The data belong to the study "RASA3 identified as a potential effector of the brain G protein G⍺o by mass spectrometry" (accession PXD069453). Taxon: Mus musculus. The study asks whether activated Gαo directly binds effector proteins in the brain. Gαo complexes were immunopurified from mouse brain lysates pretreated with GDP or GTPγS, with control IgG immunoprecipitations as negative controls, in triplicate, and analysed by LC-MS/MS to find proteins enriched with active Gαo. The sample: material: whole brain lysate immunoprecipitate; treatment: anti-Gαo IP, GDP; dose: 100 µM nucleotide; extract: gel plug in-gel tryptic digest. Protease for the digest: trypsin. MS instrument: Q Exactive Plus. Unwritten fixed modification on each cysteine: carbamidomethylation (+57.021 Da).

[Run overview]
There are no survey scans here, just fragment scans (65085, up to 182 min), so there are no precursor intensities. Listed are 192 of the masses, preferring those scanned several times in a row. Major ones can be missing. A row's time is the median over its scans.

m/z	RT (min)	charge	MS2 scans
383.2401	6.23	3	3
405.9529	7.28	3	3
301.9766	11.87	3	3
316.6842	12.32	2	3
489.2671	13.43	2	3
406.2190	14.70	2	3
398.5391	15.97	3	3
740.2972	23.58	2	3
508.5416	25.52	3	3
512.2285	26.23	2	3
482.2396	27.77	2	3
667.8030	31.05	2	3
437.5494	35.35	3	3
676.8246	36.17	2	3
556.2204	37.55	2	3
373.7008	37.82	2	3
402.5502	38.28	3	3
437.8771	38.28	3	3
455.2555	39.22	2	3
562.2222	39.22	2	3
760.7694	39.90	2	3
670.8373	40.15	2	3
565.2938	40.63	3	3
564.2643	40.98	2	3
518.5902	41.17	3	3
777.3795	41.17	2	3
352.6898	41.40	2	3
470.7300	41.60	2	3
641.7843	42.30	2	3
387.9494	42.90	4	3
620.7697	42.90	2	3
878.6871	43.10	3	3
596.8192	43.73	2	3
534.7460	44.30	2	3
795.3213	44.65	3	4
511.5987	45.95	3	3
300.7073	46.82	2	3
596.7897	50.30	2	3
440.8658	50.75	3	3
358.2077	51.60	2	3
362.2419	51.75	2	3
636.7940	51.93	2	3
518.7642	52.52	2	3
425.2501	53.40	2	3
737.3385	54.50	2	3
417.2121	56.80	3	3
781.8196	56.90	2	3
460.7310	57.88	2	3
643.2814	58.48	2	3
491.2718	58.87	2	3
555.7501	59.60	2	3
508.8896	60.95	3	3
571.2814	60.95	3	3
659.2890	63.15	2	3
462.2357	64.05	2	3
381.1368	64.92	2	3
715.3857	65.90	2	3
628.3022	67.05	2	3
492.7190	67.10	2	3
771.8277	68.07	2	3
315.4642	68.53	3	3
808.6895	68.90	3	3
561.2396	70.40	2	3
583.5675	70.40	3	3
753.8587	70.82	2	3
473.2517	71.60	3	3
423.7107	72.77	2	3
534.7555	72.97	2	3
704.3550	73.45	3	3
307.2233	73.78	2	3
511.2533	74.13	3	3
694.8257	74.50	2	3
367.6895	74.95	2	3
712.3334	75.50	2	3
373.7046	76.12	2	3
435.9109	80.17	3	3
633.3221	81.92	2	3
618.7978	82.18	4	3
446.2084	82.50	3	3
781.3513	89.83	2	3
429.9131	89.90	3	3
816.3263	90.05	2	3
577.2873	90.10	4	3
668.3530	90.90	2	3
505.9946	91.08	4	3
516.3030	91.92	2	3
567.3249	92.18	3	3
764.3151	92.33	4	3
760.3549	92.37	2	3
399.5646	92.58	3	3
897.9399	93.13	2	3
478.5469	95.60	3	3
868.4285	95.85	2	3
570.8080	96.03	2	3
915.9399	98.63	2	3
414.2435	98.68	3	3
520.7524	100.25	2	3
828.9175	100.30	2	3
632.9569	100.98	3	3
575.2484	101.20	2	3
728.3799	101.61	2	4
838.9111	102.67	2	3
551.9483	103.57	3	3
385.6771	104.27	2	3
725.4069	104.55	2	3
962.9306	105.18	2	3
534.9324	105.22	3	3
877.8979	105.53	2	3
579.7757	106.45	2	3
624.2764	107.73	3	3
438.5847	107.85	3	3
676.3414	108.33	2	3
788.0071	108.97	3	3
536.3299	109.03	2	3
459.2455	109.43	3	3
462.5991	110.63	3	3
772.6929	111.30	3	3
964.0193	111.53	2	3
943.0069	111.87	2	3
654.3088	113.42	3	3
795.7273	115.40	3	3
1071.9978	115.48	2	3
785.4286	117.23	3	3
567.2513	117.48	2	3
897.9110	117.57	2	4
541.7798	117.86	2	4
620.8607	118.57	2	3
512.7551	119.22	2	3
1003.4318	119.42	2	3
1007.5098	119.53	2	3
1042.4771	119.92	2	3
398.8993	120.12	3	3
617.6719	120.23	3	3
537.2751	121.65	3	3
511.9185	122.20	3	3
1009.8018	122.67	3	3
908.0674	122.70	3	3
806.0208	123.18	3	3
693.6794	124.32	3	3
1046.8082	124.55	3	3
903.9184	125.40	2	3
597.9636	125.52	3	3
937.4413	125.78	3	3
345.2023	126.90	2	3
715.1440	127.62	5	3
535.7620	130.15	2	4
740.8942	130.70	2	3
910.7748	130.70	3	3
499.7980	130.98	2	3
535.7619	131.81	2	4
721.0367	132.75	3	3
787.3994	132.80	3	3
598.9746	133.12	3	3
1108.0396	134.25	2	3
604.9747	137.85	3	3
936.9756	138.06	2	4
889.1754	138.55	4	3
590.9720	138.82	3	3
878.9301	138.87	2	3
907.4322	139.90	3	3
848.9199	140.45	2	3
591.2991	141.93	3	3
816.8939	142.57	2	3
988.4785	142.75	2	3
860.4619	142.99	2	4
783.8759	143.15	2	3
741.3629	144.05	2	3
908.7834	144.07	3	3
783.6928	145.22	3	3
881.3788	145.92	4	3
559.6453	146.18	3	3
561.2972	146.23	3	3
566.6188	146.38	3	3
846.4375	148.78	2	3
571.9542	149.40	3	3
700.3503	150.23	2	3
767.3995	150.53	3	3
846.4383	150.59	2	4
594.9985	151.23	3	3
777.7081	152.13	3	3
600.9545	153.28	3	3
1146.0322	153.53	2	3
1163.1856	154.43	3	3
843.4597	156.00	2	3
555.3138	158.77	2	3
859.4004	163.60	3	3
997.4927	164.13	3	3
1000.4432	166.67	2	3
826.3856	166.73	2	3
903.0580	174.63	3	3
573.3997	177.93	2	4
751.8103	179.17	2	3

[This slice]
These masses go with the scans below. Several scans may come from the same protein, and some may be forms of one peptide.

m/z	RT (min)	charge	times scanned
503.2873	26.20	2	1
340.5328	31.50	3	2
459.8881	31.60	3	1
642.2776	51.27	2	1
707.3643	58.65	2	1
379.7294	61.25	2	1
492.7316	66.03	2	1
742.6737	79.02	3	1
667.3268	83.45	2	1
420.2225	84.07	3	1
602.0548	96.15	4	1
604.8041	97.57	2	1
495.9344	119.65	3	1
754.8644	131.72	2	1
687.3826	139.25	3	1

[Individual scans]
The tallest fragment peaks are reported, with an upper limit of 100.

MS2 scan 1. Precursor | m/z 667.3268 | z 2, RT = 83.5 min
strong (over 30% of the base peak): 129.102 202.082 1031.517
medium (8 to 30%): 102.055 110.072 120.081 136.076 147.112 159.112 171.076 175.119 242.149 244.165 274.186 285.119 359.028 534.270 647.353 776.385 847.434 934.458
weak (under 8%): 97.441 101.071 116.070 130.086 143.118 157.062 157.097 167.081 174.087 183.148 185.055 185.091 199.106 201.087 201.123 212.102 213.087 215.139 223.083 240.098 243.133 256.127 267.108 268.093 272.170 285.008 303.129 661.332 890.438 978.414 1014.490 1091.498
Fragment ions:
ion	m/z
y9	1031.517
b2	202.082
y1	175.119
E immonium	102.055
y7	847.434
y8	934.458
y2	274.186
y4	534.270
y5	647.353
b3-H2O	285.119
b2-NH3	185.055
int(EL-CO)	215.139
y9-NH3	1014.490
int(PS-CO)	157.097
int(EL)	243.133
int(AE)	201.087
int(PS)	185.091
int(TP)	199.106
a2	174.087
b3	303.129
int(PS-H2O)	167.081
int(PSA)	256.127
First choice: NSTPSAELMEVR
Probability: 99%
Protein: Neurobeachin (Nbea, Q9EPN1)

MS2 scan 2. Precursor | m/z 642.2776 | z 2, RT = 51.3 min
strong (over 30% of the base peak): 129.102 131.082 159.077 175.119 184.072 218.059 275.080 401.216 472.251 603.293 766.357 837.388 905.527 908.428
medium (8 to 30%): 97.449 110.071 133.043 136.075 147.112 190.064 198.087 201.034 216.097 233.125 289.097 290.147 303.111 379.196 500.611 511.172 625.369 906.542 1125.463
Fragment ions:
ion	m/z
y6	766.357
y8	908.428
y7	837.388
y5	603.293
y1	175.119
y3	401.216
a2	131.082
y4	472.251
b2	159.077
int(GC)	218.059
Y immonium	136.075
int(AGC)	289.097
b3-H2O	198.087
C(cam) immonium	133.043
int(GC-CO)	190.064
b3	216.097
int(CAA)	303.111
First choice: SAGCAAYMAPER
Probability: 99%
Protein: Dual specificity mitogen-activated protein kinase kinase 7 (Map2k7, Q8CE90)

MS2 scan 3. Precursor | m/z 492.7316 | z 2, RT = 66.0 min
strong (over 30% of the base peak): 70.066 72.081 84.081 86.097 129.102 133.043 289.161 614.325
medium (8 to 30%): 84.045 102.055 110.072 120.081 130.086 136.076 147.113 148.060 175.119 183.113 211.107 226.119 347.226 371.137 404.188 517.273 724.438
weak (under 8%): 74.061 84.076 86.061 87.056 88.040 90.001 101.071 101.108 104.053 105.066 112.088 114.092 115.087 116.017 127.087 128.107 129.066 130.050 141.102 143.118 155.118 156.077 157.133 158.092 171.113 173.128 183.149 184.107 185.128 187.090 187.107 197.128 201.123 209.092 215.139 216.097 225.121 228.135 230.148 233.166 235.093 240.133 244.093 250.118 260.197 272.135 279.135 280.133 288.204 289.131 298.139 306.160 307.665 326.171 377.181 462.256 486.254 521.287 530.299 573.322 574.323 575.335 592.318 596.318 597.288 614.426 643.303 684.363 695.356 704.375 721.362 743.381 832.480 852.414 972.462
Fragment ions:
ion	m/z
L/I immonium	86.097
C(cam) immonium	133.043
y5	614.325
y2	289.161
P immonium	70.066
V immonium	72.081
y1	175.119
a1	84.045
y3	404.188
b3	371.137
y4	517.273
a2	183.113
b2	211.107
D immonium	88.040
Q immonium	101.071
y5²⁺	307.665
y2-NH3	272.135
N immonium	87.056
y1-NH3	158.092
int(PLD)	326.171
R-NH3 immonium	112.088
y5-H2O	596.318
First choice: (-17.03)-QVCPLDNR
Probability: 99%
Protein: E3 ubiquitin-protein ligase RBX1 (Rbx1, P62878)

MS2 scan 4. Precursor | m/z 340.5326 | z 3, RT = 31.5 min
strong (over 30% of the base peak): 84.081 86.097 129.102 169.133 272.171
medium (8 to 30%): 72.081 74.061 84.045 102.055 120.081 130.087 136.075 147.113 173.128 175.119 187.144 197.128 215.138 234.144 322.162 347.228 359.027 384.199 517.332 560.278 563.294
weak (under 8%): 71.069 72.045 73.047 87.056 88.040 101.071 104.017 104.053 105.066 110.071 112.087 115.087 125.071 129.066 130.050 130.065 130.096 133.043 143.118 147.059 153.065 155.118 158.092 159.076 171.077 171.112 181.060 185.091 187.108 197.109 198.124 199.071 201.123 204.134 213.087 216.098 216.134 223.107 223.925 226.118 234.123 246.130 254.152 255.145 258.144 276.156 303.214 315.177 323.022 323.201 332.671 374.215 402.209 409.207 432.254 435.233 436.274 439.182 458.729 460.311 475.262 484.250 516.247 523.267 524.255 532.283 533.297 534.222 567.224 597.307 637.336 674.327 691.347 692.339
Fragment ions:
ion	m/z
L/I immonium	86.097
K-NH3 immonium	84.081
y1-H2O	129.102
y1	147.113
y2	234.144
y1²⁺	74.061
y3	347.228
y1-NH3	130.087
b6	560.278
b4-H2O	384.199
y5	517.332
b4	402.209
b3	315.177
a6	532.283
y2-H2O	216.134
R-NH3 immonium	112.087
y4	460.311
a4	374.215
b3²⁺	158.092
First choice: RGTSTGIISK
Probability: 99%
Protein: Serine/threonine-protein kinase MARK1 (Mark1, Q8VHJ5)

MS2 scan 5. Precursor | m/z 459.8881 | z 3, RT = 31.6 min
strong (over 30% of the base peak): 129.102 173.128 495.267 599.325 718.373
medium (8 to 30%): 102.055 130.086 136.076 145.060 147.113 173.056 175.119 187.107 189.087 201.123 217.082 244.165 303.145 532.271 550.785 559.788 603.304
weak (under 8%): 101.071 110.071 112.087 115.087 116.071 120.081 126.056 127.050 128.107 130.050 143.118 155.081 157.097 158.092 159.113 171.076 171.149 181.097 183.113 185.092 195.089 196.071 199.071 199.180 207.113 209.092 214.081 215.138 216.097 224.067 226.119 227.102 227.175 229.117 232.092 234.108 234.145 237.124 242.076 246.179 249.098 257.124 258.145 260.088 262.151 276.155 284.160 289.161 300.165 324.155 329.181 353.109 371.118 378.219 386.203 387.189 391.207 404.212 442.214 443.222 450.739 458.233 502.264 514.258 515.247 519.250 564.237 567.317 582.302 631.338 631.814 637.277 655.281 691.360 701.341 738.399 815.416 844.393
Fragment ions:
ion	m/z
y9²⁺	495.267
y6	599.325
y10²⁺	559.788
y1	175.119
b2	173.056
y11²⁺	603.304
a2	145.060
Y immonium	136.076
E immonium	102.055
y10-H2O²⁺	550.785
b3-H2O	242.076
y1-NH3	158.092
Q immonium	101.071
R-NH3 immonium	112.087
b3	260.088
a3	232.092
int(AYR)	391.207
y7²⁺	378.219
y7-NH3	738.399
y12²⁺	631.814
y6²⁺	300.165
y6-NH3	582.302
b4-H2O	371.118
int(PGA)	226.119
First choice: DGSEAYRPGAAQR
Probability: 99%
Protein: Serine/threonine-protein kinase MARK1 (Mark1, Q8VHJ5)

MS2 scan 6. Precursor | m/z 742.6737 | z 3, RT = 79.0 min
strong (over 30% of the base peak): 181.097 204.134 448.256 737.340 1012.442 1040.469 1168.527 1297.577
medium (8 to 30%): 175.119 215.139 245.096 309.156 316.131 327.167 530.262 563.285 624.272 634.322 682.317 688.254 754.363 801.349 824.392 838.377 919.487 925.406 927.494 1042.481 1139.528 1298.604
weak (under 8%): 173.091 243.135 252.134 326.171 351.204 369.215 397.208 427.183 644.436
Fragment ions:
ion	m/z
y4	448.256
y9	1012.442
b19²⁺	1040.469
b2-CH4SO	181.097
y6	737.340
y11	1168.527
y2	204.134
y12	1297.577
y8	925.406
y7	838.377
b2	245.096
b7	801.349
b3	316.131
b6	688.254
y3	351.204
int(PAEE)	427.183
b3-CH4SO	252.134
First choice: M(+15.99)PAEENLKEGVSSTCEPFGK
Probability: 99%
Protein: Synaptosomal-associated protein 47 (Snap47, Q8R570)

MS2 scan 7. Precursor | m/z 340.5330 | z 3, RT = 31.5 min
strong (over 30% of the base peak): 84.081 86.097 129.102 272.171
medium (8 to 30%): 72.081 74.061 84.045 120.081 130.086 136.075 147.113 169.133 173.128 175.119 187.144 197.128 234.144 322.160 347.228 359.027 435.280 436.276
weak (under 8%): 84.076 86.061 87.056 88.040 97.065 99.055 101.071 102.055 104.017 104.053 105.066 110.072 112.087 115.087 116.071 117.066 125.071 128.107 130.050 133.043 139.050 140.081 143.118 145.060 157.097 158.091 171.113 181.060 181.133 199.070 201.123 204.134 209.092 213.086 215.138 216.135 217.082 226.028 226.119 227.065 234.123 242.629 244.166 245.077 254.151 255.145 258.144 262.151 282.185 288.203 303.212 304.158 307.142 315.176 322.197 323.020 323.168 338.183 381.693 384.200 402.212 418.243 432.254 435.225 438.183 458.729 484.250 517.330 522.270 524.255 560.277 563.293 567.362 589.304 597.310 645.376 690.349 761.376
Same precursor as scan 4 and at about the same time. Shared peaks include scan 4's b3²⁺, b4, b6, y1, y1²⁺, y2, y3 and y5.
Fragment ions:
ion	m/z
L/I immonium	86.097
y1-H2O	129.102
K-NH3 immonium	84.081
y1	147.113
y1-NH3	130.086
y1²⁺	74.061
y2	234.144
y3	347.228
b6	560.277
y5	517.330
b4-H2O	384.200
b4	402.212
R-NH3 immonium	112.087
b2-NH3²⁺	99.055
y2-H2O	216.135
b3	315.176
b3²⁺	158.091
First choice: RGTSTGIISK
Probability: 99%
Protein: Serine/threonine-protein kinase MARK1 (Mark1, Q8VHJ5)

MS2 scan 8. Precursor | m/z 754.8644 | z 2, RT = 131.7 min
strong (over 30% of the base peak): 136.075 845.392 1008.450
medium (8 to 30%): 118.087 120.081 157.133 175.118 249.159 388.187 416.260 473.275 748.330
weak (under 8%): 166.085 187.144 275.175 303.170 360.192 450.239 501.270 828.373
Fragment ions:
ion	m/z
y8	845.392
Y immonium	136.075
y9	1008.450
b3	388.187
a4	473.275
y4	416.260
y1	175.118
y7	748.330
y8-NH3	828.373
b4	501.270
a3	360.192
First choice: (-17.03)-QLYIYPGCDAGIR
Probability: 99%
Protein: Neurobeachin (Nbea, Q9EPN1)

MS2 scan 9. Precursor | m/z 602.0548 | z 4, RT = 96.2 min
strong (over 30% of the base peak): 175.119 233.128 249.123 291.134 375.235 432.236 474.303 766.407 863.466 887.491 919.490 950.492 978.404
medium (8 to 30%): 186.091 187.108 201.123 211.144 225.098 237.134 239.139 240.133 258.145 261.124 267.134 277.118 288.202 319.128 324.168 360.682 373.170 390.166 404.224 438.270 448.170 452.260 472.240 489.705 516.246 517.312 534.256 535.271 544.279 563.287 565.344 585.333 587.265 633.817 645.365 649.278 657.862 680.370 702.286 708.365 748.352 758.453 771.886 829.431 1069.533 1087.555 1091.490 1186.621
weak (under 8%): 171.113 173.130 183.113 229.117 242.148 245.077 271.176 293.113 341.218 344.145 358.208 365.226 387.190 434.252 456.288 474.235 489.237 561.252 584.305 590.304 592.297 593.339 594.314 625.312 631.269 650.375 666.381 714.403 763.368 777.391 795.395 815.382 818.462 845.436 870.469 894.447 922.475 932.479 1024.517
Fragment ions:
ion	m/z
y4	474.303
y7	863.466
y6	766.407
a2	249.123
y3	375.235
y8	950.492
y1	175.119
b8	978.404
int(PY-CO)	233.128
y7²⁺	432.236
b5	649.278
int(EK-H2O)	240.133
b2	277.118
y9	1087.555
b6	748.352
int(KVHS)	452.260
b4	534.256
int(PY)	261.124
int(SI)	201.123
y5-H2O	585.333
int(HS)	225.098
int(VH)	237.134
y11²⁺	657.862
int(PYE)	390.166
y9-H2O²⁺	535.271
int(KED)	373.170
y10	1186.621
int(KEDV)	472.240
int(VHS)	324.168
b8²⁺	489.705
b9	1091.490
y2	288.202
y9²⁺	544.279
y14²⁺	829.431
y9-H2O	1069.533
int(EK)	258.145
b4-H2O	516.246
int(VS)	187.108
y8-H2O	932.479
y3-NH3	358.208
b13-NH3²⁺	763.368
int(DI)	229.117
y2-NH3	271.176
y4-H2O	456.288
int(EKE)	387.190
int(SI-H2O)	183.113
int(YE)	293.113
int(EDV)	344.145
int(PYEV)	489.237
int(SI-CO)	173.130
b5-H2O	631.269
y12²⁺	714.403
int(ED)	245.077
First choice: FEKEDVDDIKVHSPYEVSIR
Probability: 99%
Protein: Synaptosomal-associated protein 47 (Snap47, Q8R570)

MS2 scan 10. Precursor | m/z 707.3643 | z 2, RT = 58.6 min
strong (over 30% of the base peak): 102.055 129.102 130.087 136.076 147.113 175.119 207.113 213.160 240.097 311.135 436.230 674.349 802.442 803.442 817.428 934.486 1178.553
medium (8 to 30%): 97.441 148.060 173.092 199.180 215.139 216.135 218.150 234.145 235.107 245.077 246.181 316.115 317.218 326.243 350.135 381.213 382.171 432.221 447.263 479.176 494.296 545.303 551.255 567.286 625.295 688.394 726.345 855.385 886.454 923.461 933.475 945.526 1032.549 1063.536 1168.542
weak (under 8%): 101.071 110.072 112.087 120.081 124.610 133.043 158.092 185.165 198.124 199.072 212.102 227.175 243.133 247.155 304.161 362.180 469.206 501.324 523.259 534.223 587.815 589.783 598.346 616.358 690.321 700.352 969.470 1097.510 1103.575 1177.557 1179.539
Fragment ions:
ion	m/z
y1	147.113
b3	311.135
y1-H2O	129.102
y1-NH3	130.087
y7	817.428
b2	240.097
E immonium	102.055
y2	246.181
y8	945.526
y9	1032.549
y3	317.218
b8	855.385
b4	382.171
b11	1168.542
b7	726.345
y6	688.394
y11²⁺	587.815
b10	1097.510
b5	469.206
Q immonium	101.071
a2	212.102
First choice: (-17.03)-QQAASKEELEAVK
Probability: 99%
Protein: Isoform 3 of Rab GTPase-activating protein 1-like (Rabgap1l, A6H6A9-3) (or a close relative)
Likely also present: YADEMKEIQER (2+), giving y1 175.119, b2 235.107, y2 304.161, b3 350.135, y3 432.221, b4 479.176, y4 545.303, y5 674.349, y6 802.442, y7 933.475, y9 1177.557

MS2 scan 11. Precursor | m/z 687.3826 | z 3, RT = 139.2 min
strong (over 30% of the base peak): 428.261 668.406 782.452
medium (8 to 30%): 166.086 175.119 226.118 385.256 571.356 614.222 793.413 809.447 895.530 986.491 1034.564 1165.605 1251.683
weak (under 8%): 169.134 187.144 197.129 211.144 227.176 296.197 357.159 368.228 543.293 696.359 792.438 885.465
Fragment ions:
ion	m/z
y6	668.406
y7	782.452
y3	385.256
b13	1034.564
int(PAG)	226.118
y8	895.530
b10	809.447
y1	175.119
y12	1251.683
b14	1165.605
y5	571.356
int(PV-CO)	169.134
int(PAGM)	357.159
b9	696.359
int(PVV)	296.197
y3-NH3	368.228
int(LP)	211.144
int(PV)	197.129
First choice: GAAGSGPVVLPAGMINPSVPIR
Probability: 90%
Protein: Neurobeachin (Nbea, Q9EPN1)

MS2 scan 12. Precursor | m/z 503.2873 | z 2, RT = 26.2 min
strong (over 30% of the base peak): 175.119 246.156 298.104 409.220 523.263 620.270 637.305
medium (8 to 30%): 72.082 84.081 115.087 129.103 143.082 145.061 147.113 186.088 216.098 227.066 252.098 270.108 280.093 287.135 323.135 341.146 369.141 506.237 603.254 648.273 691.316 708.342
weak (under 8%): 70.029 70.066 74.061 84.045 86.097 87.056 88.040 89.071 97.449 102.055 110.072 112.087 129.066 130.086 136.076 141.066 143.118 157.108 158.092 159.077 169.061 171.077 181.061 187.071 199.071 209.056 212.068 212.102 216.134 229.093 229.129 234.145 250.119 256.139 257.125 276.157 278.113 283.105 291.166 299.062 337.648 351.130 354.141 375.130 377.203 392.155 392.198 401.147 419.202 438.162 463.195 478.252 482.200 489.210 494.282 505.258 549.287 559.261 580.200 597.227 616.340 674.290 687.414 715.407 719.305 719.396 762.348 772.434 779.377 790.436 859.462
Fragment ions:
ion	m/z
y1-H2O	129.103
y1	147.113
K-NH3 immonium	84.081
V immonium	72.082
a7	687.414
b6	616.340
y3	291.166
y1-NH3	130.086
b8	772.434
y2	234.145
R-NH3 immonium	112.087
b9	859.462
b7	715.407
precursor-H2O²⁺	494.282
y2-H2O	216.134
L/I immonium	86.097
T immonium	74.061
First choice: RLGSTTVGSK
Probability: 90%
Protein: Serine/threonine-protein kinase MARK1 (Mark1, Q8VHJ5)

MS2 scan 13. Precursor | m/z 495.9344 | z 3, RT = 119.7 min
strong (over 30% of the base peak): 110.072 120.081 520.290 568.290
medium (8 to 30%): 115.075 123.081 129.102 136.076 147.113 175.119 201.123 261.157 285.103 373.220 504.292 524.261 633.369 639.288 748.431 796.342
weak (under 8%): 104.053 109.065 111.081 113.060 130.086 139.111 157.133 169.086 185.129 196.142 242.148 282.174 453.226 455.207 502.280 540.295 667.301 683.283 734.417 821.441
Fragment ions:
ion	m/z
F immonium	120.081
b5	568.290
y4	520.290
H immonium	110.072
y1	175.119
b5-CH4SO	504.292
y5	633.369
y3	373.220
b2	285.103
y6	734.417
b4	455.207
y7	821.441
y4-H2O	502.280
a5	540.295
M immonium	104.053
First choice: HM(+15.99)LGLPSTLFTPR
Probability: 99%
Protein: Dual specificity mitogen-activated protein kinase kinase 7 (Map2k7, Q8CE90)

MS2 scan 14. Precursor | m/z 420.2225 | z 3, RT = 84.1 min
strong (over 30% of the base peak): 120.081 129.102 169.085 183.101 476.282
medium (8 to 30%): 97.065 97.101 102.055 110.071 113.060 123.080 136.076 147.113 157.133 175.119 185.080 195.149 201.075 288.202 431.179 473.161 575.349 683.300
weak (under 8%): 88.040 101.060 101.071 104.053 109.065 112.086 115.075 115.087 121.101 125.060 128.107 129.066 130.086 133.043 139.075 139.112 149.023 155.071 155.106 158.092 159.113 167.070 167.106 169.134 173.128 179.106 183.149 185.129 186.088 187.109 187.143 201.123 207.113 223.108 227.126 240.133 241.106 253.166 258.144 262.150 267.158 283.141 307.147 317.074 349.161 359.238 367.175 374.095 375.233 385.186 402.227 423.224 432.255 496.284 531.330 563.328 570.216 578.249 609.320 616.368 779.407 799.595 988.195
Fragment ions: nothing assigned
First choice: unassigned

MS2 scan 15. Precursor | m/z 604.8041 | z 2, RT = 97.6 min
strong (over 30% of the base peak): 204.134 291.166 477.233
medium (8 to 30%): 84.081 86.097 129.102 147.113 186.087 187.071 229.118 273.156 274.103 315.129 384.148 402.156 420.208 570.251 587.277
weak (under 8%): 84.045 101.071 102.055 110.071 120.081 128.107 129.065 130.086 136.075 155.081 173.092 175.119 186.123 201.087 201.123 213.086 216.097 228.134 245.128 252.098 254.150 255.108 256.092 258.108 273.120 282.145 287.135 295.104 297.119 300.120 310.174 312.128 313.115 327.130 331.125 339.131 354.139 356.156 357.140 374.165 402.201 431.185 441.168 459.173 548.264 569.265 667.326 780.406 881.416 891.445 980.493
Fragment ions:
ion	m/z
y1-H2O	129.102
L/I immonium	86.097
y1	147.113
b2	229.118
K-NH3 immonium	84.081
a2	201.123
E immonium	102.055
y1-NH3	130.086
b3-H2O	310.174
y7	881.416
F immonium	120.081
y8	980.493
E-H2O immonium	84.045
First choice: VEVTEFEDIK
Probability: 40%
Lower-ranked matches: another sequence or form, probability 60%
Protein: Protein SET (Set, Q9EQU5), if the peptide is right

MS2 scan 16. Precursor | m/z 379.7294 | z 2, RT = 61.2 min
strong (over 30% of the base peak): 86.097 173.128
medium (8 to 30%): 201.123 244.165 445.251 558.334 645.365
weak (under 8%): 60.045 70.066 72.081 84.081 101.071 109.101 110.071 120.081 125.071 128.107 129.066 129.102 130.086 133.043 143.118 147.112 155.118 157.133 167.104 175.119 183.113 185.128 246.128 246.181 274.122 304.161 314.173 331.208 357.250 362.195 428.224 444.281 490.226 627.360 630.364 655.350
Fragment ions:
ion	m/z
L/I immonium	86.097
a2	173.128
y6	645.365
y5	558.334
y4	445.251
b2	201.123
y1	175.119
V immonium	72.081
y3	331.208
y4-NH3	428.224
b2-H2O	183.113
y6-H2O	627.360
S immonium	60.045
First choice: LSLNGVR
Probability: 99%
Protein: Serine/threonine-protein kinase MARK1 (Mark1, Q8VHJ5) (or a close relative)

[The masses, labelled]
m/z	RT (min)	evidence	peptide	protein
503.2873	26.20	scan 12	RLGSTTVGSK	Mark1
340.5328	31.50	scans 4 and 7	RGTSTGIISK	Mark1
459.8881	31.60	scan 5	DGSEAYRPGAAQR	Mark1
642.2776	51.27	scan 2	SAGCAAYMAPER	Map2k7
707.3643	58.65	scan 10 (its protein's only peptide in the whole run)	(-17.03)-QQAASKEELEAVK	Rabgap1l (or a close relative) (rests on one peptide)
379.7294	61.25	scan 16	LSLNGVR	Mark1 (or a close relative)
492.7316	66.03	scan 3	(-17.03)-QVCPLDNR	Rbx1
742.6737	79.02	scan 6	M(+15.99)PAEENLKEGVSSTCEPFGK	Snap47
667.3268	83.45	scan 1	NSTPSAELMEVR	Nbea
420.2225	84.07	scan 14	not assigned	-
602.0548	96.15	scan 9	FEKEDVDDIKVHSPYEVSIR	Snap47
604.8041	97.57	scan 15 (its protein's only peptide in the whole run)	VEVTEFEDIK (only a guess)	Set, if the peptide is right (rests on one peptide)
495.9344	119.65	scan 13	HM(+15.99)LGLPSTLFTPR	Map2k7
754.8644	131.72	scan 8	(-17.03)-QLYIYPGCDAGIR	Nbea
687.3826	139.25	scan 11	GAAGSGPVVLPAGMINPSVPIR	Nbea

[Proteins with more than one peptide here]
- Scans 1, 8 and 11: 3 peptides of Neurobeachin (Nbea, Q9EPN1). These scans cover residues 37-58, 844-855 and 2886-2898 of its 2936 residues.
- Scans 2 and 13: 2 peptides of Dual specificity mitogen-activated protein kinase kinase 7 (Map2k7, Q8CE90). These scans cover residues 89-101 and 293-304 of its 535 residues.
- Scans 4, 5, 7, 12 and 16: 4 peptides of Serine/threonine-protein kinase MARK1 (Mark1, Q8VHJ5). These scans cover residues 460-469, 571-583, 646-655 and 765-771 of its 795 residues. 1 of the peptides could also come from a close relative.
- Scans 6 and 9: 2 peptides of Synaptosomal-associated protein 47 (Snap47, Q8R570). These scans cover residues 186-205 and 249-268 of its 413 residues.